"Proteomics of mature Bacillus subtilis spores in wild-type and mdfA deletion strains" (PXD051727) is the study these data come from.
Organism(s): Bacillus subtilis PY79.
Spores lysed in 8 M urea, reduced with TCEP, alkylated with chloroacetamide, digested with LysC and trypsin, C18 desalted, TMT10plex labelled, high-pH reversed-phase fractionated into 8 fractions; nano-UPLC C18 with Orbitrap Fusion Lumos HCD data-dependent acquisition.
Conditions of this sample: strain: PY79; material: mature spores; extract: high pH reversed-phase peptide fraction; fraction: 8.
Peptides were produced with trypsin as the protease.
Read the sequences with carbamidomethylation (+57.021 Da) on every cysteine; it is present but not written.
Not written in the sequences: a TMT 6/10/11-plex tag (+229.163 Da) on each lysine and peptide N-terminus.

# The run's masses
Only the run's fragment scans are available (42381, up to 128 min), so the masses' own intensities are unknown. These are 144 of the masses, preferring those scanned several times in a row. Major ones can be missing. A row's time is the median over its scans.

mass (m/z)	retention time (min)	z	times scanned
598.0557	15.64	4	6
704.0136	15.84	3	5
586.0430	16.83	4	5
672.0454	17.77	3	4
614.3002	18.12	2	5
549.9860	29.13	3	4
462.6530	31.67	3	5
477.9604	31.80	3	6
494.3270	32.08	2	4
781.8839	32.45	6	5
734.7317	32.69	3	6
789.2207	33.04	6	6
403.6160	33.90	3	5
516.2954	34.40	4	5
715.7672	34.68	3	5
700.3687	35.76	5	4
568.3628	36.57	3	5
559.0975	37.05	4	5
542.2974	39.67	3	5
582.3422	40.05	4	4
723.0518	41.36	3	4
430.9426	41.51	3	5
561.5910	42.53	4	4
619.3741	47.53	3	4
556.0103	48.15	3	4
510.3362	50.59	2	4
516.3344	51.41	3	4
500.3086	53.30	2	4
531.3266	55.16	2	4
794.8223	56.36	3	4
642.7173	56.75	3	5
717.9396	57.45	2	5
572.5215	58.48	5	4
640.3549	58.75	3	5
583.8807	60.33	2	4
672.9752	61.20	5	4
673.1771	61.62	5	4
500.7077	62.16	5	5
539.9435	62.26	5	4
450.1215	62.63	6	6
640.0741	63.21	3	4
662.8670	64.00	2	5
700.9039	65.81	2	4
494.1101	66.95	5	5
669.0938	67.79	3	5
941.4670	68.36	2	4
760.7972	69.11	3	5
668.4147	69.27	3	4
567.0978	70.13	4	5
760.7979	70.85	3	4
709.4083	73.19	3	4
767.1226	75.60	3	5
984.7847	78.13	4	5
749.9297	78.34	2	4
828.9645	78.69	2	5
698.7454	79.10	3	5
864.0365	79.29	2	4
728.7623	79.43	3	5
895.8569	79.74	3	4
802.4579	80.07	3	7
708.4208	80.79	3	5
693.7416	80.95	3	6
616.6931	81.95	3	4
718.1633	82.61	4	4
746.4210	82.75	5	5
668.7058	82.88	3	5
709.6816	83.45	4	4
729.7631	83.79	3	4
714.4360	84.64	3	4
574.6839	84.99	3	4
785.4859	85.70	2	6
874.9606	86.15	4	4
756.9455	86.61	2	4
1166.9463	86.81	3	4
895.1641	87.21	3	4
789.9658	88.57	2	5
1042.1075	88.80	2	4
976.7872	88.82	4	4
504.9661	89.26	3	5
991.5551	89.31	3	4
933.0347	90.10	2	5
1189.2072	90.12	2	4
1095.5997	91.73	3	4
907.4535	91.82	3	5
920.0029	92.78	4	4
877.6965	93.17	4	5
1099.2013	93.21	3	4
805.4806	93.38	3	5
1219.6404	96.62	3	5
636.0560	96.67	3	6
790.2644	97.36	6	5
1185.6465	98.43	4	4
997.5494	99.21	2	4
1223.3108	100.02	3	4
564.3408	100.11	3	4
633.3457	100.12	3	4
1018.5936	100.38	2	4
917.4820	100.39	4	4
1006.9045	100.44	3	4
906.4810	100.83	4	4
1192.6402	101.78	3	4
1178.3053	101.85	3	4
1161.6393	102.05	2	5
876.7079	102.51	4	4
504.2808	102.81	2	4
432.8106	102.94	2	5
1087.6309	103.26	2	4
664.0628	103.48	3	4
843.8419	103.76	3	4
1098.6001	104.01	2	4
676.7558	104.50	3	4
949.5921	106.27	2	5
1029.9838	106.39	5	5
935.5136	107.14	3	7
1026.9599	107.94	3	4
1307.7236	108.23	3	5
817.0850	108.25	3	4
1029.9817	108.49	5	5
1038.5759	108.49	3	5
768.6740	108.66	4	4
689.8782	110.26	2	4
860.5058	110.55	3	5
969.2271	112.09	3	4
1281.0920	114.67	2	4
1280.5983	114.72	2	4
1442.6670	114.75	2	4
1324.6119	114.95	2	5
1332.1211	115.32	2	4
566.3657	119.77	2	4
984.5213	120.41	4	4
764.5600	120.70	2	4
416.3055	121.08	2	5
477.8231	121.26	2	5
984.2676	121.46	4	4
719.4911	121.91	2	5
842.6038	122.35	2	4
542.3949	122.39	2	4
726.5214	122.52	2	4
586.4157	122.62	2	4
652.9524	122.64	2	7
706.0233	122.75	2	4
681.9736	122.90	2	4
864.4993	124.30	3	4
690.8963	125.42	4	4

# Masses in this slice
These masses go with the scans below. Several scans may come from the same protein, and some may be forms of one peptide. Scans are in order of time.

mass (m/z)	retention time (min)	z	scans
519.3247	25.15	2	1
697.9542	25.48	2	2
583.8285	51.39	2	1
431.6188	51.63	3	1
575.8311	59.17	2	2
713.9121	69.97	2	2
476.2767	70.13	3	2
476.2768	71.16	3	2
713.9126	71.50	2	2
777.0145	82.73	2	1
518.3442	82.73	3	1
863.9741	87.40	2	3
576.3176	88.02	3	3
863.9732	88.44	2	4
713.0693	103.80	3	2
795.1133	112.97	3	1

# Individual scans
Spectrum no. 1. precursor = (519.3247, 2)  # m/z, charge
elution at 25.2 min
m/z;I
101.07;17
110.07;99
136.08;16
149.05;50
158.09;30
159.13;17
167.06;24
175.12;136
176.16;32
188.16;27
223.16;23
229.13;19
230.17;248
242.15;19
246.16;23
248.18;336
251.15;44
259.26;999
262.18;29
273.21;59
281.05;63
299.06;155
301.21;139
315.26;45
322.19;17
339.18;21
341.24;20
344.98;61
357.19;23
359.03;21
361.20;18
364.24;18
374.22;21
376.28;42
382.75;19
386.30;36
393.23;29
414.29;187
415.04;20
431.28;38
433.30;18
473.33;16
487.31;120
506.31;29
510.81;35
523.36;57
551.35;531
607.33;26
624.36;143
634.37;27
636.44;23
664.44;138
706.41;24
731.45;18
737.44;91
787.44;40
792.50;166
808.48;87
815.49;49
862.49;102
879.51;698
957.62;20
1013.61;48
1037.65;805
Fragment annotation: 175.12 = y1 +R; 246.16 = y2 +A; 374.22 = y3 +Q; 624.36 = y5 +HI; 737.44 = y6 +I; 301.21 = b1 +A; 414.29 = b2 +I; 551.35 = b3 +H; 664.44 = b4 +I; 792.50 = b5 +Q; 158.09 = y1-NH3; 229.13 = y2-NH3; 357.19 = y3-NH3; 607.33 = y5-NH3; 273.21 = a1; 386.30 = a2; 523.36 = a3; 636.44 = a4; 510.81 = prec-NH3++; 1037.65 = prec; 364.24 = int. IHI; 101.07 = Imm-Q; 110.07 = Imm-H; 230.17 = tag ion
Leading candidate: AIHIQAR (very strong)
Source protein: FMN-dependent NADH:quinone oxidoreductase 2 (azoR2, O32224)

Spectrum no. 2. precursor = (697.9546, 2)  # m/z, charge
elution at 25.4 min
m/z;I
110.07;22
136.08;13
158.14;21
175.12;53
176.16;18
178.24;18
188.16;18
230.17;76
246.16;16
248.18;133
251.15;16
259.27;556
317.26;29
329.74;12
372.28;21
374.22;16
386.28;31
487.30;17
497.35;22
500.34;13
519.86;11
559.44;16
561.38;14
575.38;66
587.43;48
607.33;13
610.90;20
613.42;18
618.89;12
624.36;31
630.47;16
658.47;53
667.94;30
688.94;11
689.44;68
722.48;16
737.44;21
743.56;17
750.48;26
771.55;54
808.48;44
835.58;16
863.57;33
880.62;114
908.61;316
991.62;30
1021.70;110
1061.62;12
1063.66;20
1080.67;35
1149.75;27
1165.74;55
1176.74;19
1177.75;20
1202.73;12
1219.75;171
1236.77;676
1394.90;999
Relative to scan 1, this peptide measures about 357.26 Da heavier. Shared peaks include that scan's y1, y2, y3, y5 and y6. Shifted by that mass: scan 1's b1 to 658.47 (b2 here), b2 to 771.55 (b3 here), b3 to 908.61 (b4 here), b4 to 1021.70 (b5 here), b5 to 1149.75 (b6 here).
Fragment annotation: 175.12 = y1 +R; 246.16 = y2 +A; 374.22 = y3 +Q; 487.30 = y4 +I; 624.36 = y5 +H; 737.44 = y6 +I; 808.48 = y7 +A; 587.43 = b1 +K; 658.47 = b2 +A; 771.55 = b3 +I; 908.61 = b4 +H; 1021.70 = b5 +I; 1149.75 = b6 +Q; 575.38 = b6++; 610.90 = b7++ +A; 607.33 = y5-NH3; 559.44 = a1; 630.47 = a2; 743.56 = a3; 880.62 = a4; 689.44 = prec-NH3++; 1394.90 = prec; 110.07 = Imm-H; 230.17 = tag ion
Leading candidate: KAIHIQAR (very strong)
Source protein: FMN-dependent NADH:quinone oxidoreductase 2 (azoR2, O32224)

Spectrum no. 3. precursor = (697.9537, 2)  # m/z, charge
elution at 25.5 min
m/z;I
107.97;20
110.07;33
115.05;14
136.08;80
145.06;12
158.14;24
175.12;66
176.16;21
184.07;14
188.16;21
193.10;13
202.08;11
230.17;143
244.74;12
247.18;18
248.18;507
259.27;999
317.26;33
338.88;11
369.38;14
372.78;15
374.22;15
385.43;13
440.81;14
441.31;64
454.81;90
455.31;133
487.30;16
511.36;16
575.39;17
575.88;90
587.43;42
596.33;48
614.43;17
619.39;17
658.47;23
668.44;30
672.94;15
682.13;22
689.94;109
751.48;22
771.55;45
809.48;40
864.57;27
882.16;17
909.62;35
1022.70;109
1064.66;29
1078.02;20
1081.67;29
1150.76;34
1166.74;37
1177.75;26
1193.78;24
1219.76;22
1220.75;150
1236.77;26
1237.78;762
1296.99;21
The same precursor as scan 2 and at about the same time. The peaks in common include scan 2's b1, b2, b3, b6++, y1, y3 and y4.
Fragment annotation: 175.12 = y1 +R; 374.22 = y3 +QA; 487.30 = y4 +I; 587.43 = b1 +K; 658.47 = b2 +A; 771.55 = b3 +I; 454.81 = b4++ +H; 511.36 = b5++ +I; 575.39 = b6++ +Q; 110.07 = Imm-H; 230.17 = tag ion
Leading candidate: KAIHIQAR (strong)
Source protein: FMN-dependent NADH:quinone oxidoreductase 2 (azoR2, O32224)

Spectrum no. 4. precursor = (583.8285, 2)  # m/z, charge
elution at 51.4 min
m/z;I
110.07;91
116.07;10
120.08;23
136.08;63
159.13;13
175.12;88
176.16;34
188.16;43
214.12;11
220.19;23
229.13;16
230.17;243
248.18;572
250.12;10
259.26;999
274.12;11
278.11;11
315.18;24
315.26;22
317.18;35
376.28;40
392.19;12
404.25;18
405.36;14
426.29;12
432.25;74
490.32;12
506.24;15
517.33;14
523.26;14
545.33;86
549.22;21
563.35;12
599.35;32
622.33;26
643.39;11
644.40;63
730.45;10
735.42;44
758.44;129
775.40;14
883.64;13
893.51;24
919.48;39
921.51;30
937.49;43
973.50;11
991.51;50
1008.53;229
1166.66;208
Fragment annotation: 175.12 = y1 +R; 523.26 = y4 +NYA; 622.33 = y5 +V; 735.42 = y6 +L; 432.25 = b1 +W[Oxidation]; 545.33 = b2 +L; 644.40 = b3 +V; 758.44 = b4 +N; 921.51 = b5 +Y; 229.13 = y2-NH3; 392.19 = y3-NH3; 506.24 = y4-NH3; 404.25 = a1; 517.33 = a2; 730.45 = a4; 893.51 = a5; 1166.66 = prec; 136.08 = Imm-Y; 230.17 = tag ion
Leading candidate: W[Oxidation]LVNYAR (strong)
Source protein: Small ribosomal subunit protein uS7 (rpsG, P21469)

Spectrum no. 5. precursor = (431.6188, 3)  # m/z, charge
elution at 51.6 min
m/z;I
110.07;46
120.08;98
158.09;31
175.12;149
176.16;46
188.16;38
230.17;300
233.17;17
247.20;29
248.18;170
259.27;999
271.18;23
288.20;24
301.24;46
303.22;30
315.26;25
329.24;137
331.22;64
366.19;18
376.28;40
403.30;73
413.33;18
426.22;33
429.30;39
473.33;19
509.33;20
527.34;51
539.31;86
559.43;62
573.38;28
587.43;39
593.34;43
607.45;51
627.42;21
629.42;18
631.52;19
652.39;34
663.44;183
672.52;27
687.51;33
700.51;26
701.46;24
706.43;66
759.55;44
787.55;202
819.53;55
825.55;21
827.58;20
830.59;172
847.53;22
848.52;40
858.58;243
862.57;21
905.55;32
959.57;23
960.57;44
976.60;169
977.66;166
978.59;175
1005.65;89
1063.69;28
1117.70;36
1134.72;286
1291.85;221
Fragment annotation: 175.12 = y1 +R; 593.34 = y5; 706.43 = y6 +L; 587.43 = b1 +K; 700.51 = b2 +L; 787.55 = b3 +S; 858.58 = b4 +A; 1005.65 = b5 +F; 158.09 = y1-NH3; 271.18 = y2-NH3; 559.43 = a1; 672.52 = a2; 759.55 = a3; 830.59 = a4; 977.66 = a5; 120.08 = Imm-F; 230.17 = tag ion
Leading candidate: KLSAFIR (very strong)
Source protein: Transcriptional regulator ManR (manR, O31644)

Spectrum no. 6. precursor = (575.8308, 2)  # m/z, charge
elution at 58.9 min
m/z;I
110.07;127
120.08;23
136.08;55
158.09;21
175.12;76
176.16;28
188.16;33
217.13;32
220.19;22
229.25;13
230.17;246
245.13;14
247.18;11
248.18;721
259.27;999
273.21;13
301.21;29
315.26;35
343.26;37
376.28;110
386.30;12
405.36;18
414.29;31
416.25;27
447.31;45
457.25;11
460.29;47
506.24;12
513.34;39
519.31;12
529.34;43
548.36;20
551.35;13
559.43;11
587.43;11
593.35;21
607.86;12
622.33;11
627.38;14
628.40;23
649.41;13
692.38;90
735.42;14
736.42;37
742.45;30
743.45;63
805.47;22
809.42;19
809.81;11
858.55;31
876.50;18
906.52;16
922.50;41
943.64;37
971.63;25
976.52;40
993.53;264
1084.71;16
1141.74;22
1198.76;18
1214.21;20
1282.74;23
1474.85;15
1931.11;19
Relative to scan 4, this peptide measures about 16.00 Da lighter. Shared peaks include that scan's y1, y5 and y6. Shifted by that mass: scan 4's b1 to 416.25, b2 to 529.34, b3 to 628.40, b4 to 742.45.
Fragment annotation: 175.12 = y1 +R; 622.33 = y5; 735.42 = y6 +L; 416.25 = b1 +W; 529.34 = b2 +L; 628.40 = b3 +V; 742.45 = b4 +N; 158.09 = y1-NH3; 506.24 = y4-NH3; 136.08 = Imm-Y; 230.17 = tag ion
Leading candidate: WLVNYAR (strong)
Source protein: Small ribosomal subunit protein uS7 (rpsG, P21469)

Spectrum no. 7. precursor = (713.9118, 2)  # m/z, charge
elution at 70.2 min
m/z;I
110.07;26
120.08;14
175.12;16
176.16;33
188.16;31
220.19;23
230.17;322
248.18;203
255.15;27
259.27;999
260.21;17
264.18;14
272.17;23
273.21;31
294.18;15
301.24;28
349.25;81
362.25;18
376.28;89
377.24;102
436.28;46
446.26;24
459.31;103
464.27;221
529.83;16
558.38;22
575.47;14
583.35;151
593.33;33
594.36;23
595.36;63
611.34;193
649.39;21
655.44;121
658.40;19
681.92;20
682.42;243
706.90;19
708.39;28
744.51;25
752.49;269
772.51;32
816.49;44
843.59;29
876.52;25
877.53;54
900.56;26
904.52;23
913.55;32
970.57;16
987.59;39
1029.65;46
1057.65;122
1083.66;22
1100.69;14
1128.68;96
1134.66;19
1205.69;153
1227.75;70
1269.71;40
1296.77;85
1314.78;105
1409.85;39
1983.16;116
Fragment annotation: 376.28 = y1 +K; 816.49 = y5; 377.24 = b1 +F; 464.27 = b2 +S; 611.34 = b3 +F; 708.39 = b4 +P; 904.52 = b6 +PV; 459.31 = y2-CH4SO; 558.38 = y3-CH4SO; 655.44 = y4-CH4SO; 752.49 = y5-CH4SO; 446.26 = b2-H2O; 593.33 = b3-H2O; 349.25 = a1; 436.28 = a2; 583.35 = a3; 876.52 = a6; 681.92 = prec-CH4SO++; 294.18 = int. PPV; 120.08 = Imm-F; 230.17 = tag ion
Leading candidate: FSFPPVM[Oxidation]K (very strong)
Source protein: FMN-dependent NADH:quinone oxidoreductase 2 (azoR2, O32224)

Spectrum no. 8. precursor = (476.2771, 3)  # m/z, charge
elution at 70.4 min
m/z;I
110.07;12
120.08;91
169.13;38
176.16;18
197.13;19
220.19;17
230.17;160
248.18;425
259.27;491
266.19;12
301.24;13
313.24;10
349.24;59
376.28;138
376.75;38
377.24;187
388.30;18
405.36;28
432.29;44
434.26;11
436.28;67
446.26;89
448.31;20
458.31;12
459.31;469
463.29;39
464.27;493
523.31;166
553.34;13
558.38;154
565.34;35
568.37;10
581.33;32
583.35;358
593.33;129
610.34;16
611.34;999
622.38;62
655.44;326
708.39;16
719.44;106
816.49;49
The same neutral mass as scan 7, in a different charge state and at about the same time. Recurring here: scan 7's b1, b2, b3, b4, y1 and y5.
Fragment annotation: 376.28 = y1 +K; 523.31 = y2 +M[Oxidation]; 622.38 = y3 +V; 719.44 = y4 +P; 816.49 = y5 +P; 377.24 = b1 +F; 464.27 = b2 +S; 611.34 = b3 +F; 708.39 = b4 +P; 459.31 = y2-CH4SO; 558.38 = y3-CH4SO; 655.44 = y4-CH4SO; 446.26 = b2-H2O; 593.33 = b3-H2O; 349.24 = a1; 436.28 = a2; 583.35 = a3; 169.13 = int. PV-CO; 197.13 = int. PV; 120.08 = Imm-F; 230.17 = tag ion
Leading candidate: FSFPPVM[Oxidation]K (very strong)
Source protein: FMN-dependent NADH:quinone oxidoreductase 2 (azoR2, O32224)

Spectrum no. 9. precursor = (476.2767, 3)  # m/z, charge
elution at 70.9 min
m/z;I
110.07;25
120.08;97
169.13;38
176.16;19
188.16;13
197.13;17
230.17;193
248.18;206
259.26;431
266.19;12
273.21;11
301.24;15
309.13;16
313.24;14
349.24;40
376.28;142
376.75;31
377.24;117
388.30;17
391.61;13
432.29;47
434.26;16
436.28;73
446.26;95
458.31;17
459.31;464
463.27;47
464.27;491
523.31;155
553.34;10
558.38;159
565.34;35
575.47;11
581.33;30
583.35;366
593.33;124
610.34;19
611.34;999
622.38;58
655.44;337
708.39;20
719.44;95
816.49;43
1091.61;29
Same neutral mass as scan 7, in a different charge state. The peaks in common include that scan's b1, b2, b3, b4, y1 and y5.
Fragment annotation: 376.28 = y1 +K; 523.31 = y2 +M[Oxidation]; 622.38 = y3 +V; 719.44 = y4 +P; 816.49 = y5 +P; 377.24 = b1 +F; 464.27 = b2 +S; 611.34 = b3 +F; 708.39 = b4 +P; 459.31 = y2-CH4SO; 558.38 = y3-CH4SO; 655.44 = y4-CH4SO; 446.26 = b2-H2O; 593.33 = b3-H2O; 349.24 = a1; 436.28 = a2; 583.35 = a3; 169.13 = int. PV-CO; 197.13 = int. PV; 120.08 = Imm-F; 230.17 = tag ion
Leading candidate: FSFPPVM[Oxidation]K (very strong)
Source protein: FMN-dependent NADH:quinone oxidoreductase 2 (azoR2, O32224)

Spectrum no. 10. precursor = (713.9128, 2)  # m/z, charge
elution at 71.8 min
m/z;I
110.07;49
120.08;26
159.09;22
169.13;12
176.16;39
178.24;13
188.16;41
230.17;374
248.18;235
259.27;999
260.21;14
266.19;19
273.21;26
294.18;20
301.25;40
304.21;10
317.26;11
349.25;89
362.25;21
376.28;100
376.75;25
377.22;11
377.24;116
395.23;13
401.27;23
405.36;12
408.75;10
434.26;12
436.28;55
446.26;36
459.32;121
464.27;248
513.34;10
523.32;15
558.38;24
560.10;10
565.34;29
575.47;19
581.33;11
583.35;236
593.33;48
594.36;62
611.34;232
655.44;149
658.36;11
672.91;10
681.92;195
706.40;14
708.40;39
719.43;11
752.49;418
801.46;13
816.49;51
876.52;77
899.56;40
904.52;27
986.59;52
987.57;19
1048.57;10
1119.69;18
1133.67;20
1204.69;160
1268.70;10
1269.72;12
Same neutral mass as scan 8, at another charge. The peaks in common include scan 8's b1, b2, b3, b4, y1, y2, y4 and y5.
Fragment annotation: 376.28 = y1 +K; 523.32 = y2 +M[Oxidation]; 719.43 = y4 +PV; 816.49 = y5 +P; 408.75 = y5++; 377.24 = b1 +F; 464.27 = b2 +S; 611.34 = b3 +F; 708.40 = b4 +P; 904.52 = b6 +PV; 459.32 = y2-CH4SO; 558.38 = y3-CH4SO; 655.44 = y4-CH4SO; 752.49 = y5-CH4SO; 376.75 = y5-CH4SO++; 899.56 = y6-CH4SO; 986.59 = y7-CH4SO; 446.26 = b2-H2O; 593.33 = b3-H2O; 349.25 = a1; 436.28 = a2; 583.35 = a3; 876.52 = a6; 681.92 = prec-CH4SO++; 294.18 = int. PPV; 120.08 = Imm-F; 230.17 = tag ion
Leading candidate: FSFPPVM[Oxidation]K (very strong)
Source protein: FMN-dependent NADH:quinone oxidoreductase 2 (azoR2, O32224)

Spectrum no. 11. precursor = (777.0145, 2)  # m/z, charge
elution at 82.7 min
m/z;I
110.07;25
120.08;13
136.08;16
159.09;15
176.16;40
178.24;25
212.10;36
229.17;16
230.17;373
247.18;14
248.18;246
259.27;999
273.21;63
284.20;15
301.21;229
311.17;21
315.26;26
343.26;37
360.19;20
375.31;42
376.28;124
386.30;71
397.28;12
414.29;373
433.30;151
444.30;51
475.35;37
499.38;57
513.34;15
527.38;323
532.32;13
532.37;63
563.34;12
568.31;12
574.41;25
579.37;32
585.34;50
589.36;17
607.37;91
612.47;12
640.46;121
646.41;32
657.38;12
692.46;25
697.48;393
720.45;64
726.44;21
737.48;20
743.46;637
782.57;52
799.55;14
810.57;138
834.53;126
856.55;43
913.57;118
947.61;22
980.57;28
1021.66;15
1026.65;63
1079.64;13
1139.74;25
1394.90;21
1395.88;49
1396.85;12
Fragment annotation: 376.28 = y1 +K; 433.30 = y2 +G; 532.37 = y3 +V; 646.41 = y4 +N; 743.46 = y5 +P; 856.55 = y6 +I; 913.57 = y7 +G; 1026.65 = y8 +I; 1139.74 = y9 +I; 301.21 = b1 +A; 414.29 = b2 +L; 527.38 = b3 +I; 640.46 = b4 +I; 697.48 = b5 +G; 810.57 = b6 +I; 1021.66 = b8 +PN; 726.44 = y5-NH3; 273.21 = a1; 386.30 = a2; 499.38 = a3; 612.47 = a4; 782.57 = a6; 212.10 = int. PN; 284.20 = int. IIG; 311.17 = int. PNV; 397.28 = int. LIIG; 230.17 = tag ion
Leading candidate: ALIIGIPNVGK (very strong)
Source protein: Ribosome biogenesis GTPase A (rbgA, O31743)

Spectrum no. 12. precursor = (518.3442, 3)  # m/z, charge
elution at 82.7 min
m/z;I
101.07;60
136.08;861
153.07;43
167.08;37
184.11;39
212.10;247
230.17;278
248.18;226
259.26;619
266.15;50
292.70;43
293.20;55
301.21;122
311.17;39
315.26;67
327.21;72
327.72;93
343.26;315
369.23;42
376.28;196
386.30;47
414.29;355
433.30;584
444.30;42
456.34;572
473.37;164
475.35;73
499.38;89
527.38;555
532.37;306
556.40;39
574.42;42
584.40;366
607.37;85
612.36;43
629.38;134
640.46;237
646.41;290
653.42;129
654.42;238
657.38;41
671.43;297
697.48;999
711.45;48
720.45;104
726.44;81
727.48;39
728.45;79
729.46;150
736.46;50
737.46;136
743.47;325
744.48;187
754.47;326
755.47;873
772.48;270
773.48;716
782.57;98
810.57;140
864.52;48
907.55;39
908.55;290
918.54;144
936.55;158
Same neutral mass as scan 11, in a different charge state and at about the same time. Shared peaks include that scan's b4, b5, b6, y1, y2, y3, y4 and y5.
Fragment annotation: 376.28 = y1 +K; 433.30 = y2 +G; 532.37 = y3 +V; 646.41 = y4 +N; 743.47 = y5 +P; 301.21 = b1 +A; 414.29 = b2 +L; 527.38 = b3 +I; 640.46 = b4 +I; 697.48 = b5 +G; 810.57 = b6 +I; 629.38 = y4-NH3; 726.44 = y5-NH3; 386.30 = a2; 499.38 = a3; 782.57 = a6; 311.17 = int. PNV; 230.17 = tag ion
Leading candidate: ALIIGIPNVGK (very strong)
Source protein: Ribosome biogenesis GTPase A (rbgA, O31743)

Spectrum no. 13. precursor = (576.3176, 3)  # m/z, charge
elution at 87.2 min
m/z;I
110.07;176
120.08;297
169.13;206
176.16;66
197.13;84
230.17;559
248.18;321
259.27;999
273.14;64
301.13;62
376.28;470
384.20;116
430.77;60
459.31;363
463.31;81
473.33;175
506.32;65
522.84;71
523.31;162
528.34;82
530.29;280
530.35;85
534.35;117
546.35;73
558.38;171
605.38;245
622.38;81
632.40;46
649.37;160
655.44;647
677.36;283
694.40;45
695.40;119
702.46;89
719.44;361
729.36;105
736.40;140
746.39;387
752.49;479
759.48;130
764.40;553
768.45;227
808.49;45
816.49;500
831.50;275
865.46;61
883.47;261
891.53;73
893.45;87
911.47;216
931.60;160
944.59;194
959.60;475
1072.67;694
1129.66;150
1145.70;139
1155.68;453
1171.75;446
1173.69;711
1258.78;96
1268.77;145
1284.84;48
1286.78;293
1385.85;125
Against scan 10, this peptide measures about 300.12 Da heavier. The peaks in common include that scan's y1, y2, y4 and y5. Moved by the same mass: scan 10's b1 to 677.36 (b3 here), b2 to 764.40 (b4 here), b3 to 911.47 (b5 here).
Fragment annotation: 376.28 = y1 +K; 523.31 = y2 +M[Oxidation]; 622.38 = y3 +V; 719.44 = y4 +P; 816.49 = y5 +P; 530.29 = b2 +WN; 677.36 = b3 +F; 764.40 = b4 +S; 911.47 = b5 +F; 459.31 = y2-CH4SO; 558.38 = y3-CH4SO; 655.44 = y4-CH4SO; 752.49 = y5-CH4SO; 746.39 = b4-H2O; 893.45 = b5-H2O; 649.37 = a3; 736.40 = a4; 883.47 = a5; 120.08 = Imm-F; 230.17 = tag ion
Leading candidate: WNFSFPPVM[Oxidation]K (very strong)
Source protein: FMN-dependent NADH:quinone oxidoreductase 2 (azoR2, O32224)

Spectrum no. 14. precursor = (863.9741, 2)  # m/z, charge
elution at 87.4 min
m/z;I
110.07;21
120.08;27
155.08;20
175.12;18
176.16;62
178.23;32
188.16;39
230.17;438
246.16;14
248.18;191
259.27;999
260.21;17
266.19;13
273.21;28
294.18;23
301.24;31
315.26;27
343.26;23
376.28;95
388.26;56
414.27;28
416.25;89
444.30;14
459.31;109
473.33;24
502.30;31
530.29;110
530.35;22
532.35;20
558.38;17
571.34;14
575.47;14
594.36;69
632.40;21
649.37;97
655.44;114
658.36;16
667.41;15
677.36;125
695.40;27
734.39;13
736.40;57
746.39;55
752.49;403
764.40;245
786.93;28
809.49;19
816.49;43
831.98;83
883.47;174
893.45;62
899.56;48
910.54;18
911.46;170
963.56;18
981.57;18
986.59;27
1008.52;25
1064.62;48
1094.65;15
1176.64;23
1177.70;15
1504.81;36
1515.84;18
Same neutral mass as scan 13, at another charge and at about the same time. Shared peaks include that scan's b2, b3, b4, b5, y1 and y5.
Fragment annotation: 376.28 = y1 +K; 816.49 = y5; 963.56 = y6 +F; 416.25 = b1 +W; 530.29 = b2 +N; 677.36 = b3 +F; 764.40 = b4 +S; 911.46 = b5 +F; 1008.52 = b6 +P; 459.31 = y2-CH4SO; 558.38 = y3-CH4SO; 655.44 = y4-CH4SO; 752.49 = y5-CH4SO; 899.56 = y6-CH4SO; 986.59 = y7-CH4SO; 746.39 = b4-H2O; 893.45 = b5-H2O; 388.26 = a1; 502.30 = a2; 649.37 = a3; 736.40 = a4; 883.47 = a5; 831.98 = prec-CH4SO++; 294.18 = int. PPV; 120.08 = Imm-F; 230.17 = tag ion
Leading candidate: WNFSFPPVM[Oxidation]K (very strong)
Source protein: FMN-dependent NADH:quinone oxidoreductase 2 (azoR2, O32224)

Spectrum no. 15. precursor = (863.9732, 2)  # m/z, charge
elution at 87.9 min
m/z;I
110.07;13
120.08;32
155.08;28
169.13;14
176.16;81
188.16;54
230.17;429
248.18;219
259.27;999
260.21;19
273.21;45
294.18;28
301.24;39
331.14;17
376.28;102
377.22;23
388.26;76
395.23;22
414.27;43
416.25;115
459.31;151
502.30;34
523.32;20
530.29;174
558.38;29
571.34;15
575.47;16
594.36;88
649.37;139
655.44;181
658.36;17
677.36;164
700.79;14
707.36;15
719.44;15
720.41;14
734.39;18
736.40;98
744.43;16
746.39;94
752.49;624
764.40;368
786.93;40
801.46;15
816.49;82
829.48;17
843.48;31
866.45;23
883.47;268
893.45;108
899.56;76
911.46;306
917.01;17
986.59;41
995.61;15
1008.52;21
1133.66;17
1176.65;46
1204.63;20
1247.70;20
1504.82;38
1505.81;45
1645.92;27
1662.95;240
The same neutral mass as scan 13, in a different charge state. Recurring here: scan 13's b2, b3, b4, b5, y1, y2, y4 and y5.
Fragment annotation: 376.28 = y1 +K; 523.32 = y2 +M[Oxidation]; 719.44 = y4 +PV; 816.49 = y5 +P; 416.25 = b1 +W; 530.29 = b2 +N; 677.36 = b3 +F; 764.40 = b4 +S; 911.46 = b5 +F; 1008.52 = b6 +P; 1204.63 = b8 +PV; 459.31 = y2-CH4SO; 558.38 = y3-CH4SO; 655.44 = y4-CH4SO; 752.49 = y5-CH4SO; 899.56 = y6-CH4SO; 986.59 = y7-CH4SO; 1133.66 = y8-CH4SO; 1247.70 = y9-CH4SO; 746.39 = b4-H2O; 893.45 = b5-H2O; 388.26 = a1; 502.30 = a2; 649.37 = a3; 736.40 = a4; 883.47 = a5; 1176.65 = a8; 294.18 = int. PPV; 120.08 = Imm-F; 230.17 = tag ion
Leading candidate: WNFSFPPVM[Oxidation]K (very strong)
Source protein: FMN-dependent NADH:quinone oxidoreductase 2 (azoR2, O32224)

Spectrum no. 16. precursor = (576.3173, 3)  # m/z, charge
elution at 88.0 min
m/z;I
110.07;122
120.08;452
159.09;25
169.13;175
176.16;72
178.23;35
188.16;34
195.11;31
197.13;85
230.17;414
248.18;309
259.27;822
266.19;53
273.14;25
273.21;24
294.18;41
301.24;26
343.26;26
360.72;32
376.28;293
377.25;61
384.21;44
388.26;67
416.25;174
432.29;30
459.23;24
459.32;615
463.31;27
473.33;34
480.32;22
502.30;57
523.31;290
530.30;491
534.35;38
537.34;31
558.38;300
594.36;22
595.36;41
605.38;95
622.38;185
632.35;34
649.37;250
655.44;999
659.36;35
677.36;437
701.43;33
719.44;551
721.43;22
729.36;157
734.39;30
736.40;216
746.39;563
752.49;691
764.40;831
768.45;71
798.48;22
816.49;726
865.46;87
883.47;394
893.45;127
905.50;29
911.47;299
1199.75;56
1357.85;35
Same precursor as scan 13. The peaks in common include that scan's b3, b4, b5, y1, y2, y3, y4 and y5.
Fragment annotation: 376.28 = y1 +K; 523.31 = y2 +M[Oxidation]; 622.38 = y3 +V; 719.44 = y4 +P; 816.49 = y5 +P; 416.25 = b1 +W; 530.30 = b2 +N; 677.36 = b3 +F; 764.40 = b4 +S; 911.47 = b5 +F; 459.32 = y2-CH4SO; 558.38 = y3-CH4SO; 655.44 = y4-CH4SO; 701.43 = y4-H2O; 752.49 = y5-CH4SO; 746.39 = b4-H2O; 893.45 = b5-H2O; 388.26 = a1; 502.30 = a2; 649.37 = a3; 736.40 = a4; 883.47 = a5; 169.13 = int. PV-CO; 195.11 = int. PP; 197.13 = int. PV; 294.18 = int. PPV; 120.08 = Imm-F; 159.09 = Imm-W; 230.17 = tag ion
Leading candidate: WNFSFPPVM[Oxidation]K (very strong)
Source protein: FMN-dependent NADH:quinone oxidoreductase 2 (azoR2, O32224)

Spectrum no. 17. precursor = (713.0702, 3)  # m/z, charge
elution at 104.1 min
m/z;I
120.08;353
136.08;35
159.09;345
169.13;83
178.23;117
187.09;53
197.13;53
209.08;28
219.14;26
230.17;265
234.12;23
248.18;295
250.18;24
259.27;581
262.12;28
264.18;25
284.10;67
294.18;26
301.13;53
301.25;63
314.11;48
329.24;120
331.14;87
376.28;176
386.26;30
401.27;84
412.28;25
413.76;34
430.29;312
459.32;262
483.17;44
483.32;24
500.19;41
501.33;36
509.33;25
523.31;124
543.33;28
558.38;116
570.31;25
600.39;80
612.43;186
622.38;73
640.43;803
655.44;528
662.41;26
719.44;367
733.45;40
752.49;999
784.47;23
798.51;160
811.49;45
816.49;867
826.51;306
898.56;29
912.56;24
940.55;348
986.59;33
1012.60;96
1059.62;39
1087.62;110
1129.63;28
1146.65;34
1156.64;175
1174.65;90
Relative to scan 14, the neutral mass is about 410.26 Da heavier. Shared peaks include scan 14's y1 and y5. Moved by the same mass: that scan's b1 to 826.51 (b5 here), b2 to 940.55 (b6 here), b3 to 1087.62 (b7 here), b4 to 1174.65 (b8 here).
Fragment annotation: 376.28 = y1 +K; 523.31 = y2 +M[Oxidation]; 622.38 = y3 +V; 719.44 = y4 +P; 816.49 = y5 +P; 329.24 = b1 +V; 430.29 = b2 +T; 640.43 = b4 +PL; 826.51 = b5 +W; 940.55 = b6 +N; 1087.62 = b7 +F; 1174.65 = b8 +S; 459.32 = y2-CH4SO; 558.38 = y3-CH4SO; 655.44 = y4-CH4SO; 752.49 = y5-CH4SO; 986.59 = y7-CH4SO; 412.28 = b2-H2O; 509.33 = b3-H2O; 1156.64 = b8-H2O; 301.25 = a1; 612.43 = a4; 798.51 = a5; 1059.62 = a7; 1146.65 = a8; 169.13 = int. PV-CO; 197.13 = int. PV; 234.12 = int. NF-CO; 262.12 = int. NF; 294.18 = int. PPV; 301.13 = int. WN; 120.08 = Imm-F; 159.09 = Imm-W; 230.17 = tag ion
Leading candidate: VTPLWNFSFPPVM[Oxidation]K (very strong)
Source protein: FMN-dependent NADH:quinone oxidoreductase 2 (azoR2, O32224)

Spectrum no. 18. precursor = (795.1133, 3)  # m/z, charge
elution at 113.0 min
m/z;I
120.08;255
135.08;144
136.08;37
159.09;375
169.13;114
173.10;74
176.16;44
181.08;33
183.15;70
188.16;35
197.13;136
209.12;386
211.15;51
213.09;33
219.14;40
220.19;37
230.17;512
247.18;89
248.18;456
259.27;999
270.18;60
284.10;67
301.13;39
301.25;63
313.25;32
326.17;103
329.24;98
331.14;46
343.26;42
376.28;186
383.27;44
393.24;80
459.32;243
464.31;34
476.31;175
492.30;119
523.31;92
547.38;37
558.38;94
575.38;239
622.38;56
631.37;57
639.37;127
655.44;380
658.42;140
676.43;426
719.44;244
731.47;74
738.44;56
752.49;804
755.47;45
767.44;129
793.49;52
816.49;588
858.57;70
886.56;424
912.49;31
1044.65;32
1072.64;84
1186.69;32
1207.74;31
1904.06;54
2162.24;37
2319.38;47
Compared with scan 17, this peptide measures about 246.13 Da heavier. Recurring here: scan 17's b1, y1, y2, y3, y4 and y5. Moved by the same mass: that scan's b2 to 676.43 (b4 here), b4 to 886.56 (b6 here), b5 to 1072.64 (b7 here), b6 to 1186.69 (b8 here).
Fragment annotation: 376.28 = y1 +K; 523.31 = y2 +M[Oxidation]; 622.38 = y3 +V; 719.44 = y4 +P; 816.49 = y5 +P; 329.24 = b1 +V; 476.31 = b2 +F; 575.38 = b3 +V; 676.43 = b4 +T; 886.56 = b6 +PL; 1072.64 = b7 +W; 1186.69 = b8 +N; 459.32 = y2-CH4SO; 558.38 = y3-CH4SO; 655.44 = y4-CH4SO; 752.49 = y5-CH4SO; 658.42 = b4-H2O; 755.47 = b5-H2O; 301.25 = a1; 547.38 = a3; 858.57 = a6; 1044.65 = a7; 120.08 = Imm-F; 159.09 = Imm-W; 230.17 = tag ion
Leading candidate: VFVTPLWNFSFPPVM[Oxidation]K (very strong)
Source protein: FMN-dependent NADH:quinone oxidoreductase 2 (azoR2, O32224)

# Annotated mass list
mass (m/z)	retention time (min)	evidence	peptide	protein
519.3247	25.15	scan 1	AIHIQAR	azoR2
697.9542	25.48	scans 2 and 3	KAIHIQAR	azoR2
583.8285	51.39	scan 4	W[Oxidation]LVNYAR	rpsG
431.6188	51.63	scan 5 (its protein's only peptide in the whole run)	KLSAFIR	manR (rests on one peptide)
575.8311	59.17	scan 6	WLVNYAR	rpsG
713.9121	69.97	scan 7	FSFPPVM[Oxidation]K	azoR2
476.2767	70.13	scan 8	FSFPPVM[Oxidation]K	azoR2
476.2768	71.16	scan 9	FSFPPVM[Oxidation]K	azoR2
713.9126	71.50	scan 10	FSFPPVM[Oxidation]K	azoR2
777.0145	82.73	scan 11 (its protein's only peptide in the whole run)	ALIIGIPNVGK	rbgA (rests on one peptide)
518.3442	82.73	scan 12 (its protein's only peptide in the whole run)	ALIIGIPNVGK	rbgA (rests on one peptide)
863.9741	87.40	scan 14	WNFSFPPVM[Oxidation]K	azoR2
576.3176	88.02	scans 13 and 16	WNFSFPPVM[Oxidation]K	azoR2
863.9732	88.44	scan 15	WNFSFPPVM[Oxidation]K	azoR2
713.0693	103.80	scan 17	VTPLWNFSFPPVM[Oxidation]K	azoR2
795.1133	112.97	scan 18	VFVTPLWNFSFPPVM[Oxidation]K	azoR2

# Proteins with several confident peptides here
- Scans 1, 2, 3, 7, 8, 9, 10, 13, 14, 15, 16, 17 and 18: 6 peptides of FMN-dependent NADH:quinone oxidoreductase 2 (azoR2, O32224). These scans cover residues 97-112 and 140-147 of its 211 residues.